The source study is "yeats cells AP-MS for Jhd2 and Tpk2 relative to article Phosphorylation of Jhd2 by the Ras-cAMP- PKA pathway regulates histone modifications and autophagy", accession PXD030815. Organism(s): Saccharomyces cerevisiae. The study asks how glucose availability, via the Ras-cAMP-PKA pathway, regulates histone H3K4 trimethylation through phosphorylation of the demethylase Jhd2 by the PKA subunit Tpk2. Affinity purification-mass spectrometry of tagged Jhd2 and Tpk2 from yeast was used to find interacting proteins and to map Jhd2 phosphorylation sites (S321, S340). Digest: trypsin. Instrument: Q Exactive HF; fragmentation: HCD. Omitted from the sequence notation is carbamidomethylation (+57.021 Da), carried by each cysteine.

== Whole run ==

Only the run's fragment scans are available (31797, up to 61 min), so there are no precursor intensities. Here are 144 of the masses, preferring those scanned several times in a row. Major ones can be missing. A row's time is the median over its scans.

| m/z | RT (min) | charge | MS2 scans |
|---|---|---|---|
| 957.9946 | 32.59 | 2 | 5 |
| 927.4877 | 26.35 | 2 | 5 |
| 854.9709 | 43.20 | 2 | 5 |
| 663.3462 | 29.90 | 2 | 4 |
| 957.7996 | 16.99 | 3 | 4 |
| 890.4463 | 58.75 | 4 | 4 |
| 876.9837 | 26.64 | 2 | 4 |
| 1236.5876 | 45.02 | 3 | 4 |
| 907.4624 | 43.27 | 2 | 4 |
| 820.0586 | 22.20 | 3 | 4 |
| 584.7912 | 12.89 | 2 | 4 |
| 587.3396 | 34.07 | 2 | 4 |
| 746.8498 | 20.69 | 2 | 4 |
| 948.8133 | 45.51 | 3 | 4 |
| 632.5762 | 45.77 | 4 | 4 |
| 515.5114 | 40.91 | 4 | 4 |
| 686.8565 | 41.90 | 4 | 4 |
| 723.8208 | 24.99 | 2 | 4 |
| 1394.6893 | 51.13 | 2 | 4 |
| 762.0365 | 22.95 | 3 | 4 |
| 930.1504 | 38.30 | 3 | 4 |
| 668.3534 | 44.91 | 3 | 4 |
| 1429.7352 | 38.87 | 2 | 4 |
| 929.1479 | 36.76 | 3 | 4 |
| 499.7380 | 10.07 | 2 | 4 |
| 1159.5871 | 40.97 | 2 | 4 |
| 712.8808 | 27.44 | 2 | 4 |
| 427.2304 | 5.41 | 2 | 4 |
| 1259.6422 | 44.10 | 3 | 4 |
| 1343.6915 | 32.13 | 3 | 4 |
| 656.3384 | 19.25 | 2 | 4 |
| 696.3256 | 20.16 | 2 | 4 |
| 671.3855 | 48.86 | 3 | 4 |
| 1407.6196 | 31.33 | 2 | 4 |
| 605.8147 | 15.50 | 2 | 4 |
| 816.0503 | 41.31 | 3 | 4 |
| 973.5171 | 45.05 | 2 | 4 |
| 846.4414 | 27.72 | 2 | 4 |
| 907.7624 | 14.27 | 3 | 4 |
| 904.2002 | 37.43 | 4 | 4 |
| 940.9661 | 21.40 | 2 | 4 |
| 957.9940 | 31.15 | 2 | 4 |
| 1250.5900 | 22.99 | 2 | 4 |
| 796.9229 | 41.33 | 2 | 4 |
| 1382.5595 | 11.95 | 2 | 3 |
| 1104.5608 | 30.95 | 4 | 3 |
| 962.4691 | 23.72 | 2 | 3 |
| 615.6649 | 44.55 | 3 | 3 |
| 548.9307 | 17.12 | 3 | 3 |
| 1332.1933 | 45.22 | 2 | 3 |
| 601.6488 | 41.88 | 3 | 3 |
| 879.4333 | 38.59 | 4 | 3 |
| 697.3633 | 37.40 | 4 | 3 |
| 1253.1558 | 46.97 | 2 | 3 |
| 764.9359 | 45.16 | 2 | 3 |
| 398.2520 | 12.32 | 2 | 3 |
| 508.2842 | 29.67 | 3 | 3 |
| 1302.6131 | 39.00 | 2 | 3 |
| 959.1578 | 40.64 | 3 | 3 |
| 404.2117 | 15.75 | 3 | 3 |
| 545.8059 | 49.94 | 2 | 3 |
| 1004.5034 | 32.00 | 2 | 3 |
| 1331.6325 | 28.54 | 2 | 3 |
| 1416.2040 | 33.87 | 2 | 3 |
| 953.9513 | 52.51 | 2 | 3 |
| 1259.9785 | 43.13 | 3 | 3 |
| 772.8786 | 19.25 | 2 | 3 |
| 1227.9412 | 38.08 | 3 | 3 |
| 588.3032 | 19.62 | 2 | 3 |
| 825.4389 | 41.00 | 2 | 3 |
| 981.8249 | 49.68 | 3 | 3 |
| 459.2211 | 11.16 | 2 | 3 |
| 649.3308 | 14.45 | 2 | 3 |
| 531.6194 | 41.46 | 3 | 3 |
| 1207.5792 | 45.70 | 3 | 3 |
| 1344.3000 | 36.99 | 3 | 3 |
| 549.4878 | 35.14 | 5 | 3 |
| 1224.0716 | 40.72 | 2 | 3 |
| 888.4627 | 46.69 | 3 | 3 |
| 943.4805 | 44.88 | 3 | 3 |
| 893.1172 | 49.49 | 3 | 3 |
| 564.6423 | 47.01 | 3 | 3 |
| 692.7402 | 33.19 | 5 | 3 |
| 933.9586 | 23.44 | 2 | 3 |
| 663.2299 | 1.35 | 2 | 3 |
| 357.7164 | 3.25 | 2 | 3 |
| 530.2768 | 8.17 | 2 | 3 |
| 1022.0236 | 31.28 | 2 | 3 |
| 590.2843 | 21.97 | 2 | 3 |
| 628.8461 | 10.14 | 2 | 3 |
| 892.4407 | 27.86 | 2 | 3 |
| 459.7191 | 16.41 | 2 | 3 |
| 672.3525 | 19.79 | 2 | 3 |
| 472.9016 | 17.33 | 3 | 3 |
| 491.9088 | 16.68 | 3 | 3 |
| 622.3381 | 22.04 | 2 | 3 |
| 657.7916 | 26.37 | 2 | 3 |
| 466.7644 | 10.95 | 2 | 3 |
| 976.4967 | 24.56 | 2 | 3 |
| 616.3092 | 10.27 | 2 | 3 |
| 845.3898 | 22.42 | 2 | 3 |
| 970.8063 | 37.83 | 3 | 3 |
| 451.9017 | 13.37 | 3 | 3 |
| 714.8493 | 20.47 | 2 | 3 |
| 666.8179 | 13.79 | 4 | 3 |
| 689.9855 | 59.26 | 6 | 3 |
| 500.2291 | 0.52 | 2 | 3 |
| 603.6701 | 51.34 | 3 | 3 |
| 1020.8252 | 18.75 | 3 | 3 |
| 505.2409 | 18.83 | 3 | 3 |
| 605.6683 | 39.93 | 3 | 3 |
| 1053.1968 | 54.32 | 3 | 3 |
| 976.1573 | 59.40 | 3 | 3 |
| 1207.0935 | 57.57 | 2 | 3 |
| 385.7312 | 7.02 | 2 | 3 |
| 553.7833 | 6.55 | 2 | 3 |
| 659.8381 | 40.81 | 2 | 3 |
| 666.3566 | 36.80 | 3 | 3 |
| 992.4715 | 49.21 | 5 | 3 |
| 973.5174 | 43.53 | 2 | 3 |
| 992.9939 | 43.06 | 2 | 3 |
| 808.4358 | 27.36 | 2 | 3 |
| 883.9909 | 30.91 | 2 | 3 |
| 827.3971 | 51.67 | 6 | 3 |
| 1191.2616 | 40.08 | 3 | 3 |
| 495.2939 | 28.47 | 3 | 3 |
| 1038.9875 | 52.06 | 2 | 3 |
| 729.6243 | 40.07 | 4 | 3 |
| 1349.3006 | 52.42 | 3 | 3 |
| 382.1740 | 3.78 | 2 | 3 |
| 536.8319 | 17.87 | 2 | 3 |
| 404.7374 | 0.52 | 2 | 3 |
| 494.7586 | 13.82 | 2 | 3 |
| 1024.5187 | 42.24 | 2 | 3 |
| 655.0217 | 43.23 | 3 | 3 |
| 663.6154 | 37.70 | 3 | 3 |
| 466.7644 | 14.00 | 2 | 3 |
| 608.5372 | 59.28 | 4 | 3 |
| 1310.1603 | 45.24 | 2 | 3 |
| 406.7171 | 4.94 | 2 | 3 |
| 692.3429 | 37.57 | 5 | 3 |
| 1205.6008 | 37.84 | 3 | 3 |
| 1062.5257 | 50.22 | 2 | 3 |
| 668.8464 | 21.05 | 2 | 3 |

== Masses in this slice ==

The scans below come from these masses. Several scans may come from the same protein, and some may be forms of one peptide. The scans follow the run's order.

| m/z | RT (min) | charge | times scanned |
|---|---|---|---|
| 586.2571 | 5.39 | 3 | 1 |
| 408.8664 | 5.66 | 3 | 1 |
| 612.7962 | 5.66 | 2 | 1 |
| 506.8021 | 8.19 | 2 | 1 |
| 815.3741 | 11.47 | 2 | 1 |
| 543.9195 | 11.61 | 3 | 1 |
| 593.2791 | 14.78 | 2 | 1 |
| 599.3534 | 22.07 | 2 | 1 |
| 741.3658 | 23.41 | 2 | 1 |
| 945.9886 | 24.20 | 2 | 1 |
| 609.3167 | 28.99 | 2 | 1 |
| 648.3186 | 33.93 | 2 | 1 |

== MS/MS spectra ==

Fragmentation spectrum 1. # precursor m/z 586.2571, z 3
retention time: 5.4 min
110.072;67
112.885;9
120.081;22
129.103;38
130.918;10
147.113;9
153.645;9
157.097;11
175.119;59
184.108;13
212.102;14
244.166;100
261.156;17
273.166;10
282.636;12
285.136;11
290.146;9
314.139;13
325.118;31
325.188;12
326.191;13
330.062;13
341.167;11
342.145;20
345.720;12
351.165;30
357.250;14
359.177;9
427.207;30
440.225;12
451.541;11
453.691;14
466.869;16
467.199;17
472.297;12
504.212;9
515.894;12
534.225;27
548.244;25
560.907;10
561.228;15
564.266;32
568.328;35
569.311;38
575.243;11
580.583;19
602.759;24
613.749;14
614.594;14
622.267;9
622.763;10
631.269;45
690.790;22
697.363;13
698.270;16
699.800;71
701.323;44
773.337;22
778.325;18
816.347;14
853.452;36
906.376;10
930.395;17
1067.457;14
First choice: NPFHGHHNDHHHDR (high, 99%)
Interpreted peaks:
110.072;67 immonium H
112.885;9 none
120.081;22 immonium F
129.103;38 none
130.918;10 none
147.113;9 none
153.645;9 none
157.097;11 none
175.119;59 y1
184.108;13 a2
212.102;14 b2
244.166;100 none
261.156;17 none
273.166;10 none
282.636;12 y4²⁺
285.136;11 int. FH
290.146;9 y2
314.139;13 none
325.118;31 none
325.188;12 none
326.191;13 none
330.062;13 none
341.167;11 none
342.145;20 b3-NH3
345.720;12 none
351.165;30 y5²⁺
357.250;14 none
359.177;9 b3
427.207;30 y3
440.225;12 none
451.541;11 none
453.691;14 none
466.869;16 y11³⁺
467.199;17 y11³⁺+i
472.297;12 none
504.212;9 none
515.894;12 y12³⁺
534.225;27 y8²⁺
548.244;25 y13³⁺
560.907;10 none
561.228;15 none
564.266;32 y4
568.328;35 none
569.311;38 none
575.243;11 none
580.583;19 p-NH3³⁺
602.759;24 y9²⁺
613.749;14 none
614.594;14 none
622.267;9 y10-H2O²⁺
622.763;10 y10-NH3²⁺
631.269;45 y10²⁺
690.790;22 y11-H2O²⁺
697.363;13 none
698.270;16 none
699.800;71 y11²⁺
701.323;44 y5
773.337;22 y12²⁺
778.325;18 none
816.347;14 y6
853.452;36 none
906.376;10 none
930.395;17 y7
1067.457;14 y8

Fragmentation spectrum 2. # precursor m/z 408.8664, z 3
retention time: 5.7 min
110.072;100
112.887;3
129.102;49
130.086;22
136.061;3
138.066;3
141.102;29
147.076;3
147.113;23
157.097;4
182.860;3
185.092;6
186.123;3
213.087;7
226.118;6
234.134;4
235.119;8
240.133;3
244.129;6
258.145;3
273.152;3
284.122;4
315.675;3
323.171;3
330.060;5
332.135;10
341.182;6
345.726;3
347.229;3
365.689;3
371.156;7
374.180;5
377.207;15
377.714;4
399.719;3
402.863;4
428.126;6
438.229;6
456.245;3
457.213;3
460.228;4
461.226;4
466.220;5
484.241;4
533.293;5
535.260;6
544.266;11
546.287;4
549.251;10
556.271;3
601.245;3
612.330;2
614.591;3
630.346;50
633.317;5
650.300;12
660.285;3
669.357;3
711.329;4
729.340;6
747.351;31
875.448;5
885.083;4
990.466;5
First choice: HPDKPTGDTEK (high, 99%)
Interpreted peaks:
110.072;100 immonium H
112.887;3 none
129.102;49 y1-H2O
130.086;22 y1-NH3
136.061;3 none
138.066;3 none
141.102;29 none
147.076;3 none
147.113;23 y1
157.097;4 none
182.860;3 none
185.092;6 int. PD-CO
186.123;3 none
213.087;7 int. PD
226.118;6 none
234.134;4 none
235.119;8 b2
240.133;3 none
244.129;6 int. DK
258.145;3 y2-H2O
273.152;3 none
284.122;4 none
315.675;3 none
323.171;3 none
330.060;5 none
332.135;10 b3-H2O
341.182;6 int. PDK
345.726;3 none
347.229;3 none
365.689;3 none
371.156;7 int. PTGD
374.180;5 y7²⁺
377.207;15 y3
377.714;4 none
399.719;3 none
402.863;4 p-H2O³⁺
428.126;6 none
438.229;6 y8²⁺
456.245;3 none
457.213;3 none
460.228;4 b4-H2O
461.226;4 none
466.220;5 b9-H2O²⁺
484.241;4 none
533.293;5 none
535.260;6 y10-H2O²⁺
544.266;11 y10²⁺
546.287;4 none
549.251;10 y5
556.271;3 none
601.245;3 int. PTGDTE
612.330;2 none
614.591;3 none
630.346;50 none
633.317;5 none
650.300;12 y6
660.285;3 none
669.357;3 none
711.329;4 none
729.340;6 y7-H2O
747.351;31 y7
875.448;5 y8
885.083;4 none
990.466;5 y9

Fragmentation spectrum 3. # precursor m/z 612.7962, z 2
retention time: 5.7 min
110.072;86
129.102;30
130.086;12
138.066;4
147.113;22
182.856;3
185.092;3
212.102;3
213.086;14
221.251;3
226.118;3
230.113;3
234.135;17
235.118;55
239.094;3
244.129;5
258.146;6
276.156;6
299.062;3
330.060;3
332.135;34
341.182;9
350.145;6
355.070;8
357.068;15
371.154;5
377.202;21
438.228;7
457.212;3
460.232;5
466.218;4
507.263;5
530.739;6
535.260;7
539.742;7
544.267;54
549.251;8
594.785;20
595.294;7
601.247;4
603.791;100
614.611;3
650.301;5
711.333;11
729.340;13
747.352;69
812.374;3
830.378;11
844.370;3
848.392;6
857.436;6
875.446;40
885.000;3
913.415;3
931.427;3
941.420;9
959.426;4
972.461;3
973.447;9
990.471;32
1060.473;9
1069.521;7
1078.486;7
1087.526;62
The same neutral mass as scan 2, in a different charge state and at about the same time. Recurring here: scan 2's y3, y5, y6, y7, y8, y8²⁺, y9 and y10²⁺.
First choice: HPDKPTGDTEK (high, 99%)
Interpreted peaks:
110.072;86 immonium H
129.102;30 y1-H2O
130.086;12 y1-NH3
138.066;4 none
147.113;22 y1
182.856;3 none
185.092;3 int. PD-CO
212.102;3 none
213.086;14 int. PD
221.251;3 none
226.118;3 none
230.113;3 none
234.135;17 none
235.118;55 b2
239.094;3 none
244.129;5 int. DK
258.146;6 y2-H2O
276.156;6 y2
299.062;3 none
330.060;3 none
332.135;34 b3-H2O
341.182;9 int. PDK
350.145;6 b3
355.070;8 none
357.068;15 none
371.154;5 int. PTGD
377.202;21 y3
438.228;7 y8²⁺
457.212;3 none
460.232;5 b4-H2O
466.218;4 b9-H2O²⁺
507.263;5 none
530.739;6 b10-H2O²⁺
535.260;7 y10-H2O²⁺
539.742;7 b10²⁺
544.267;54 y10²⁺
549.251;8 y5
594.785;20 none
595.294;7 none
601.247;4 int. PTGDTE
603.791;100 p-H2O²⁺
614.611;3 none
650.301;5 y6
711.333;11 none
729.340;13 y7-H2O
747.352;69 y7
812.374;3 none
830.378;11 b8-H2O
844.370;3 none
848.392;6 b8
857.436;6 y8-H2O
875.446;40 y8
885.000;3 none
913.415;3 none
931.427;3 b9-H2O
941.420;9 none
959.426;4 none
972.461;3 y9-H2O
973.447;9 y9-NH3
990.471;32 y9
1060.473;9 b10-H2O
1069.521;7 y10-H2O
1078.486;7 b10
1087.526;62 y10

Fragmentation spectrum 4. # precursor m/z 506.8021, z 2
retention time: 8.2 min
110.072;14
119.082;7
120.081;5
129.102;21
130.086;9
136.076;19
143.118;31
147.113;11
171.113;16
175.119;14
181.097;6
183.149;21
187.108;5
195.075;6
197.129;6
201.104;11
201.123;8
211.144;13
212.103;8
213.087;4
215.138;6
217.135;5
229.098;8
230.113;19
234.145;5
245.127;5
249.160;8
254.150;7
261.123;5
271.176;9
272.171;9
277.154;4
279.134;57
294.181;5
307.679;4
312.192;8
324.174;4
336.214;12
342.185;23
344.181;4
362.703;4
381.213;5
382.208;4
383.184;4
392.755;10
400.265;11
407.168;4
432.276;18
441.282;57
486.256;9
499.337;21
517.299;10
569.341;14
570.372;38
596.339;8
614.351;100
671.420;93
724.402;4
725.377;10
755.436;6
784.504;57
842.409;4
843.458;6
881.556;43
First choice: MPLTAVKPR (high, 99%)
Interpreted peaks:
110.072;14 none
119.082;7 none
120.081;5 none
129.102;21 none
130.086;9 none
136.076;19 none
143.118;31 int. AV-CO
147.113;11 none
171.113;16 int. AV
175.119;14 y1
181.097;6 none
183.149;21 int. PL-CO
187.108;5 none
195.075;6 none
197.129;6 int. LT-H2O
201.104;11 a2
201.123;8 none
211.144;13 int. PL
212.103;8 none
213.087;4 none
215.138;6 int. LT
217.135;5 none
229.098;8 b2
230.113;19 none
234.145;5 none
245.127;5 none
249.160;8 none
254.150;7 none
261.123;5 none
271.176;9 none
272.171;9 y2
277.154;4 none
279.134;57 none
294.181;5 int. PLT-H2O
307.679;4 none
312.192;8 int. PLT
324.174;4 b3-H2O
336.214;12 y6²⁺
342.185;23 b3
344.181;4 none
362.703;4 b7-NH3²⁺
381.213;5 none
382.208;4 none
383.184;4 none
392.755;10 y7²⁺
400.265;11 y3
407.168;4 none
432.276;18 y8-H2O²⁺
441.282;57 y8²⁺
486.256;9 none
499.337;21 y4
517.299;10 none
569.341;14 none
570.372;38 y5
596.339;8 none
614.351;100 none
671.420;93 y6
724.402;4 b7-NH3
725.377;10 none
755.436;6 none
784.504;57 y7
842.409;4 none
843.458;6 none
881.556;43 y8

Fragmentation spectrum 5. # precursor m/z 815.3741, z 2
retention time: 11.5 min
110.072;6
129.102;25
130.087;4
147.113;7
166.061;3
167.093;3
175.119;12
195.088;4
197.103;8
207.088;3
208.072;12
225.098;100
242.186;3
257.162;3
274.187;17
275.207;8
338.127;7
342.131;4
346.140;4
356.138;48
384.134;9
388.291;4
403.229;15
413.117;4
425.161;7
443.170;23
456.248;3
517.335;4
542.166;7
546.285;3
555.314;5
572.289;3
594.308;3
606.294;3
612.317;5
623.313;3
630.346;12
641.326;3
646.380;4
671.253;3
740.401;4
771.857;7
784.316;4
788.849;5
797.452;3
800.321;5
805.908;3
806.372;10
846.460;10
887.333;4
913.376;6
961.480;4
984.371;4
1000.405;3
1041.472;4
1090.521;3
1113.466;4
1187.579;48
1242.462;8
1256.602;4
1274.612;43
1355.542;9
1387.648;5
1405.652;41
First choice: SHMSPEDAEEELKK (high, 99%)
Interpreted peaks:
110.072;6 immonium H
129.102;25 y1-H2O
130.087;4 y1-NH3
147.113;7 y1
166.061;3 none
167.093;3 none
175.119;12 none
195.088;4 none
197.103;8 a2
207.088;3 b2-H2O
208.072;12 none
225.098;100 b2
242.186;3 int. LK
257.162;3 none
274.187;17 none
275.207;8 y2
338.127;7 b3-H2O
342.131;4 int. PED
346.140;4 none
356.138;48 b3
384.134;9 none
388.291;4 y3
403.229;15 none
413.117;4 none
425.161;7 b4-H2O
443.170;23 b4
456.248;3 none
517.335;4 y4
542.166;7 none
546.285;3 none
555.314;5 none
572.289;3 none
594.308;3 none
606.294;3 none
612.317;5 none
623.313;3 none
630.346;12 none
641.326;3 none
646.380;4 y5
671.253;3 int. PEDAEE
740.401;4 none
771.857;7 y13²⁺
784.316;4 none
788.849;5 none
797.452;3 none
800.321;5 none
805.908;3 none
806.372;10 p-H2O²⁺
846.460;10 y7
887.333;4 none
913.376;6 none
961.480;4 y8
984.371;4 b9
1000.405;3 none
1041.472;4 none
1090.521;3 y9
1113.466;4 none
1187.579;48 y10
1242.462;8 b11
1256.602;4 y11-H2O
1274.612;43 y11
1355.542;9 b12
1387.648;5 y12-H2O
1405.652;41 y12

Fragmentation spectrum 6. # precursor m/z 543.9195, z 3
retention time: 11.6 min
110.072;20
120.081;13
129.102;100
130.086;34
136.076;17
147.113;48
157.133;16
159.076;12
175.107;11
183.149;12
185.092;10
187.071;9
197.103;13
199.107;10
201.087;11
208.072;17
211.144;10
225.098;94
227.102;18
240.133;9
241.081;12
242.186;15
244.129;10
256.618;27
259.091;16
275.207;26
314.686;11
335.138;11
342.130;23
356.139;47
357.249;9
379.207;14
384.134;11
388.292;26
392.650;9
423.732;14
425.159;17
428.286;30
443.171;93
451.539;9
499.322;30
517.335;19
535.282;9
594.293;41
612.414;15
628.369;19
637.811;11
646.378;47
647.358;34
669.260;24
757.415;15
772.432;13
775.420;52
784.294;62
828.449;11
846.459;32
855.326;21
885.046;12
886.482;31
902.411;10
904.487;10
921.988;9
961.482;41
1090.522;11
Same neutral mass as scan 5, in a different charge state and at about the same time. The peaks in common include that scan's y1, y2, y3, y4, y5, y7, y8 and y9.
First choice: SHMSPEDAEEELKK (high, 99%)
Interpreted peaks:
110.072;20 immonium H
120.081;13 none
129.102;100 y1-H2O
130.086;34 y1-NH3
136.076;17 none
147.113;48 y1
157.133;16 none
159.076;12 int. DA-CO
175.107;11 none
183.149;12 none
185.092;10 int. SP
187.071;9 int. DA
197.103;13 a2
199.107;10 int. PE-CO
201.087;11 int. AE
208.072;17 none
211.144;10 none
225.098;94 b2
227.102;18 int. PE
240.133;9 none
241.081;12 int. EE-H2O
242.186;15 int. LK
244.129;10 none
256.618;27 none
259.091;16 int. EE
275.207;26 y2
314.686;11 y5-H2O²⁺
335.138;11 b6²⁺
342.130;23 int. PED
356.139;47 b3
357.249;9 none
379.207;14 y6-H2O²⁺
384.134;11 none
388.292;26 y3
392.650;9 b7²⁺
423.732;14 y7²⁺
425.159;17 b4-H2O
428.286;30 none
443.171;93 b4
451.539;9 none
499.322;30 y4-H2O
517.335;19 y4
535.282;9 none
594.293;41 y10²⁺
612.414;15 none
628.369;19 y5-H2O
637.811;11 y11²⁺
646.378;47 y5
647.358;34 none
669.260;24 b6
757.415;15 y6-H2O
772.432;13 none
775.420;52 y6
784.294;62 b7
828.449;11 y7-H2O
846.459;32 y7
855.326;21 b8
885.046;12 none
886.482;31 none
902.411;10 none
904.487;10 none
921.988;9 none
961.482;41 y8
1090.522;11 y9

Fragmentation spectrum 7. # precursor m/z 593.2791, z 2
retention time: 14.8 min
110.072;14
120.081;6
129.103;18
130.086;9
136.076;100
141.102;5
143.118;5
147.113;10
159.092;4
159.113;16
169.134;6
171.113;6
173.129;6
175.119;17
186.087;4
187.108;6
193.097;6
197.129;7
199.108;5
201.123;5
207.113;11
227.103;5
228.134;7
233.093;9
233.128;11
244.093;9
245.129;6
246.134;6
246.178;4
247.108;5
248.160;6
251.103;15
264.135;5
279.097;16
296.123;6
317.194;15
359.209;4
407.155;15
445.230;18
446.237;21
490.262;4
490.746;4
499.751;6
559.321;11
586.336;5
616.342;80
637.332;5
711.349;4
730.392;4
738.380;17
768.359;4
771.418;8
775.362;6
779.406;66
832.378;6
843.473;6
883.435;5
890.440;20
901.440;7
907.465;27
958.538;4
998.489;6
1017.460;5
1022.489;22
First choice: YDQYGLEAAR (high, 99%)
Interpreted peaks:
110.072;14 none
120.081;6 none
129.103;18 none
130.086;9 none
136.076;100 immonium Y
141.102;5 none
143.118;5 int. GL-CO
147.113;10 none
159.092;4 none
159.113;16 none
169.134;6 none
171.113;6 int. GL
173.129;6 none
175.119;17 y1
186.087;4 none
187.108;6 none
193.097;6 none
197.129;7 none
199.108;5 none
201.123;5 none
207.113;11 none
227.103;5 none
228.134;7 none
233.093;9 none
233.128;11 none
244.093;9 int. DQ
245.129;6 none
246.134;6 none
246.178;4 none
247.108;5 none
248.160;6 none
251.103;15 a2
264.135;5 none
279.097;16 b2
296.123;6 none
317.194;15 y3
359.209;4 none
407.155;15 b3
445.230;18 y8-H2O²⁺
446.237;21 y4
490.262;4 none
490.746;4 none
499.751;6 none
559.321;11 y5
586.336;5 none
616.342;80 y6
637.332;5 none
711.349;4 none
730.392;4 none
738.380;17 none
768.359;4 none
771.418;8 none
775.362;6 none
779.406;66 y7
832.378;6 none
843.473;6 none
883.435;5 none
890.440;20 y8-NH3
901.440;7 none
907.465;27 y8
958.538;4 none
998.489;6 none
1017.460;5 none
1022.489;22 y9

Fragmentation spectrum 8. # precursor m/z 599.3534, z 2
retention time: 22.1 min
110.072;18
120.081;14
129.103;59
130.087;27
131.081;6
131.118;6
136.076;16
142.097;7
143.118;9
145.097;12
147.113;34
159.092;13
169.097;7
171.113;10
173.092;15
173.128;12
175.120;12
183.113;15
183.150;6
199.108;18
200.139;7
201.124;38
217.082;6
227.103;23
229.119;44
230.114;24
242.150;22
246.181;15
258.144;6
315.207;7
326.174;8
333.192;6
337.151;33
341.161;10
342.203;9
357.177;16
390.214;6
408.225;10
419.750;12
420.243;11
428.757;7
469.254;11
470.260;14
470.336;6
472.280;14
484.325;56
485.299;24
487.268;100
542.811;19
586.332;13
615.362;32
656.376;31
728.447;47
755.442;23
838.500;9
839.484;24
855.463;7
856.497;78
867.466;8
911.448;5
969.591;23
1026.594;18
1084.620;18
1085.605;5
First choice: IDIQLKPGWK (high, 99%)
Interpreted peaks:
110.072;18 none
120.081;14 none
129.103;59 y1-H2O
130.087;27 y1-NH3
131.081;6 none
131.118;6 none
136.076;16 none
142.097;7 none
143.118;9 none
145.097;12 none
147.113;34 y1
159.092;13 immonium W
169.097;7 none
171.113;10 none
173.092;15 none
173.128;12 none
175.120;12 none
183.113;15 none
183.150;6 none
199.108;18 none
200.139;7 none
201.124;38 a2
217.082;6 none
227.103;23 none
229.119;44 b2
230.114;24 none
242.150;22 int. IQ
246.181;15 none
258.144;6 none
315.207;7 none
326.174;8 none
333.192;6 y2
337.151;33 none
341.161;10 int. PGW
342.203;9 b3
357.177;16 int. DIQ
390.214;6 y3
408.225;10 none
419.750;12 none
420.243;11 y7-NH3²⁺
428.757;7 y7²⁺
469.254;11 y4-H2O
470.260;14 b4
470.336;6 none
472.280;14 none
484.325;56 none
485.299;24 y8²⁺
487.268;100 y4
542.811;19 y9²⁺
586.332;13 none
615.362;32 y5
656.376;31 none
728.447;47 y6
755.442;23 none
838.500;9 none
839.484;24 y7-NH3
855.463;7 none
856.497;78 y7
867.466;8 none
911.448;5 none
969.591;23 y8
1026.594;18 none
1084.620;18 y9
1085.605;5 none

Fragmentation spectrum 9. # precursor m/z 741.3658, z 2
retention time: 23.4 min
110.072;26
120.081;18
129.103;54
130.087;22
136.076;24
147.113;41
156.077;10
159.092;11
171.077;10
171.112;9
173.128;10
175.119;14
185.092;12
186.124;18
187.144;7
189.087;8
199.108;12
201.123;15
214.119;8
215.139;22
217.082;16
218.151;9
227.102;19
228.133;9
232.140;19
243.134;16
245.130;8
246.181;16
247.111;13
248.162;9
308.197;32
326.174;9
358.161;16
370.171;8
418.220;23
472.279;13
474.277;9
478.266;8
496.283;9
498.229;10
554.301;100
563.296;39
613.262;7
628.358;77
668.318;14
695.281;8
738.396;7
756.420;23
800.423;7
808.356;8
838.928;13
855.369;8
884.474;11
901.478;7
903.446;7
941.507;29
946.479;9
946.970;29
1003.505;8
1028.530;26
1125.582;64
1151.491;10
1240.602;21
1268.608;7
First choice: NVDDHNLVEDLAK (high, 99%)
Interpreted peaks:
110.072;26 immonium H
120.081;18 none
129.103;54 y1-H2O
130.087;22 y1-NH3
136.076;24 none
147.113;41 y1
156.077;10 none
159.092;11 none
171.077;10 none
171.112;9 none
173.128;10 none
175.119;14 none
185.092;12 none
186.124;18 a2
187.144;7 none
189.087;8 none
199.108;12 none
201.123;15 y2-NH3
214.119;8 b2
215.139;22 none
217.082;16 none
218.151;9 y2
227.102;19 none
228.133;9 none
232.140;19 none
243.134;16 none
245.130;8 none
246.181;16 none
247.111;13 none
248.162;9 none
308.197;32 none
326.174;9 none
358.161;16 none
370.171;8 none
418.220;23 none
472.279;13 none
474.277;9 none
478.266;8 none
496.283;9 none
498.229;10 none
554.301;100 none
563.296;39 none
613.262;7 none
628.358;77 none
668.318;14 b12²⁺
695.281;8 b6
738.396;7 none
756.420;23 none
800.423;7 none
808.356;8 b7
838.928;13 none
855.369;8 none
884.474;11 y8-NH3
901.478;7 none
903.446;7 none
941.507;29 none
946.479;9 none
946.970;29 none
1003.505;8 none
1028.530;26 none
1125.582;64 none
1151.491;10 b10
1240.602;21 none
1268.608;7 y11

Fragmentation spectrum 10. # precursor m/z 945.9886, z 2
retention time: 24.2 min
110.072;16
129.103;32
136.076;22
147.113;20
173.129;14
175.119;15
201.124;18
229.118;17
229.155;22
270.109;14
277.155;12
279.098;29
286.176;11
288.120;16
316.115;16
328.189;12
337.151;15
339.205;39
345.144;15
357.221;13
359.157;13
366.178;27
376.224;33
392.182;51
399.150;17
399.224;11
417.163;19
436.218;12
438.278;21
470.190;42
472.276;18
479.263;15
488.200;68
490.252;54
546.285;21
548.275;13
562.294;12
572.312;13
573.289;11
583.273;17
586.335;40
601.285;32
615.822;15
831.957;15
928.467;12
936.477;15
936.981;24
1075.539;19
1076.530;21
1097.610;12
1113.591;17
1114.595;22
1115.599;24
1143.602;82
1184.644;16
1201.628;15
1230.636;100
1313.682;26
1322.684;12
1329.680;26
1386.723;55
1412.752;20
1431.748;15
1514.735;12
First choice: YDLLGVSPSANEQELKK (fairly high, 85%)
Interpreted peaks:
110.072;16 none
129.103;32 y1-H2O
136.076;22 immonium Y
147.113;20 y1
173.129;14 none
175.119;15 none
201.124;18 none
229.118;17 none
229.155;22 none
270.109;14 none
277.155;12 none
279.098;29 b2
286.176;11 none
288.120;16 none
316.115;16 none
328.189;12 none
337.151;15 none
339.205;39 none
345.144;15 none
357.221;13 none
359.157;13 none
366.178;27 none
376.224;33 none
392.182;51 b3
399.150;17 none
399.224;11 int. DLLG
417.163;19 none
436.218;12 none
438.278;21 none
470.190;42 none
472.276;18 none
479.263;15 none
488.200;68 none
490.252;54 none
546.285;21 none
548.275;13 none
562.294;12 b5
572.312;13 none
573.289;11 none
583.273;17 none
586.335;40 none
601.285;32 none
615.822;15 y11²⁺
831.957;15 none
928.467;12 none
936.477;15 none
936.981;24 none
1075.539;19 none
1076.530;21 none
1097.610;12 none
1113.591;17 none
1114.595;22 none
1115.599;24 none
1143.602;82 y10
1184.644;16 none
1201.628;15 none
1230.636;100 y11
1313.682;26 none
1322.684;12 none
1329.680;26 none
1386.723;55 y13
1412.752;20 none
1431.748;15 none
1514.735;12 none

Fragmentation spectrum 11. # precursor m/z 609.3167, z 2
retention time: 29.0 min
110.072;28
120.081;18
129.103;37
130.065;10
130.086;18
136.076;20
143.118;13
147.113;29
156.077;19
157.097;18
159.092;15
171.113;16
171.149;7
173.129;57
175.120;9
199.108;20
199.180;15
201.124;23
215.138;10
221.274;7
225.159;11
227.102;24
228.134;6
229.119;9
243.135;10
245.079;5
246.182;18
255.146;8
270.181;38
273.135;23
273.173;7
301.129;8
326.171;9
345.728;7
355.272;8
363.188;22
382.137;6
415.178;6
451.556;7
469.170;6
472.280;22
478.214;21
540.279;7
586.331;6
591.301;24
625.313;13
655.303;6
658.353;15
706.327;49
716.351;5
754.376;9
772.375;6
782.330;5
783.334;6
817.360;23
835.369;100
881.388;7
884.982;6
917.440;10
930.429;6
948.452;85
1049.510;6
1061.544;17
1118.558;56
First choice: VGLLEDIDSEK (high, 99%)
Interpreted peaks:
110.072;28 none
120.081;18 none
129.103;37 a2
130.065;10 none
130.086;18 y1-NH3
136.076;20 none
143.118;13 int. GL-CO
147.113;29 y1
156.077;19 none
157.097;18 b2
159.092;15 none
171.113;16 int. GL
171.149;7 none
173.129;57 none
175.120;9 none
199.108;20 none
199.180;15 none
201.124;23 int. DI-CO
215.138;10 int. LE-CO
221.274;7 none
225.159;11 none
227.102;24 none
228.134;6 none
229.119;9 int. DI
243.135;10 int. LE
245.079;5 int. ED
246.182;18 none
255.146;8 none
270.181;38 b3
273.135;23 none
273.173;7 none
301.129;8 none
326.171;9 none
345.728;7 none
355.272;8 none
363.188;22 y3
382.137;6 none
415.178;6 none
451.556;7 none
469.170;6 none
472.280;22 none
478.214;21 y4
540.279;7 none
586.331;6 none
591.301;24 y5
625.313;13 none
655.303;6 none
658.353;15 none
706.327;49 y6
716.351;5 none
754.376;9 none
772.375;6 none
782.330;5 none
783.334;6 none
817.360;23 y7-H2O
835.369;100 y7
881.388;7 none
884.982;6 none
917.440;10 none
930.429;6 none
948.452;85 y8
1049.510;6 none
1061.544;17 y9
1118.558;56 y10

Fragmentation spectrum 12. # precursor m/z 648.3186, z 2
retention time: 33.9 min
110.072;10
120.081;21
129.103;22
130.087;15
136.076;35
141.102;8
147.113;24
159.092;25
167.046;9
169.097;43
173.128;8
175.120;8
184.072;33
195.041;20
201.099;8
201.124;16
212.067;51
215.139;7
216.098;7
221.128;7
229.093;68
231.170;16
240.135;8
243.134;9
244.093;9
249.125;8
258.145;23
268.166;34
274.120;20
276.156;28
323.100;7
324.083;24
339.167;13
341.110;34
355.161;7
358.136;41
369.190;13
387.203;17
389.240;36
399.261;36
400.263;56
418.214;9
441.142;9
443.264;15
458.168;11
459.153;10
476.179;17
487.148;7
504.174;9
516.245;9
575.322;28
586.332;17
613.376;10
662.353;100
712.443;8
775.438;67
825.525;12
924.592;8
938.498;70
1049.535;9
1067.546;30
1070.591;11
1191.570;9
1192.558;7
First choice: NNEYISWLEK (high, 99%)
Interpreted peaks:
110.072;10 none
120.081;21 none
129.103;22 y1-H2O
130.087;15 y1-NH3
136.076;35 immonium Y
141.102;8 none
147.113;24 y1
159.092;25 immonium W
167.046;9 none
169.097;43 none
173.128;8 int. IS-CO
175.120;8 none
184.072;33 none
195.041;20 none
201.099;8 a2
201.124;16 int. IS
212.067;51 b2-NH3
215.139;7 int. LE-CO
216.098;7 int. NE-CO
221.128;7 none
229.093;68 b2
231.170;16 none
240.135;8 none
243.134;9 int. LE
244.093;9 int. NE
249.125;8 none
258.145;23 y2-H2O
268.166;34 none
274.120;20 int. SW
276.156;28 y2
323.100;7 none
324.083;24 none
339.167;13 none
341.110;34 b3-NH3
355.161;7 none
358.136;41 b3
369.190;13 int. ISW-H2O
387.203;17 int. ISW
389.240;36 y3
399.261;36 none
400.263;56 none
418.214;9 none
441.142;9 none
443.264;15 none
458.168;11 none
459.153;10 none
476.179;17 none
487.148;7 none
504.174;9 b4-NH3
516.245;9 int. SWLE
575.322;28 y4
586.332;17 none
613.376;10 none
662.353;100 y5
712.443;8 none
775.438;67 y6
825.525;12 none
924.592;8 none
938.498;70 y7
1049.535;9 y8-H2O
1067.546;30 y8
1070.591;11 none
1191.570;9 none
1192.558;7 none

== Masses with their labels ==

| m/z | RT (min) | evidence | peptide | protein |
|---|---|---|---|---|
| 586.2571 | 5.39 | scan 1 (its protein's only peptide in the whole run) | NPFHGHHNDHHHDR | HRK1 (rests on one peptide) |
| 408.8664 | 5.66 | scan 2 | HPDKPTGDTEK | SIS1 |
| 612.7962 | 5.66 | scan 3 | HPDKPTGDTEK | SIS1 |
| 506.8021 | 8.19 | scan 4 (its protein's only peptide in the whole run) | MPLTAVKPR | GCD6 (rests on one peptide) |
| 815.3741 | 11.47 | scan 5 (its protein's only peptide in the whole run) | SHMSPEDAEEELKK | OLA1 (rests on one peptide) |
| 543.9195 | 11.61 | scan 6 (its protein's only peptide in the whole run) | SHMSPEDAEEELKK | OLA1 (rests on one peptide) |
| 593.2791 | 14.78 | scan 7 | YDQYGLEAAR | SIS1 |
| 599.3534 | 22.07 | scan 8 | IDIQLKPGWK | SIS1 |
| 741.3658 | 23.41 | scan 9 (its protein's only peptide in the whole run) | NVDDHNLVEDLAK | DET1 (rests on one peptide) |
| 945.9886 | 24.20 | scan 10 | YDLLGVSPSANEQELKK | SIS1 |
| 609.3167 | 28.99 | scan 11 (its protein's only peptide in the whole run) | VGLLEDIDSEK | SCD6 (rests on one peptide) |
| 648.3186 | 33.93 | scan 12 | NNEYISWLEK | MAM33 |

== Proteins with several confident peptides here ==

- Scans 2, 3, 7, 8 and 10: 4 peptides of Protein SIS1 (SIS1, P25294). These scans cover residues 8-24, 34-44, 64-73 and 217-226 of its 352 residues.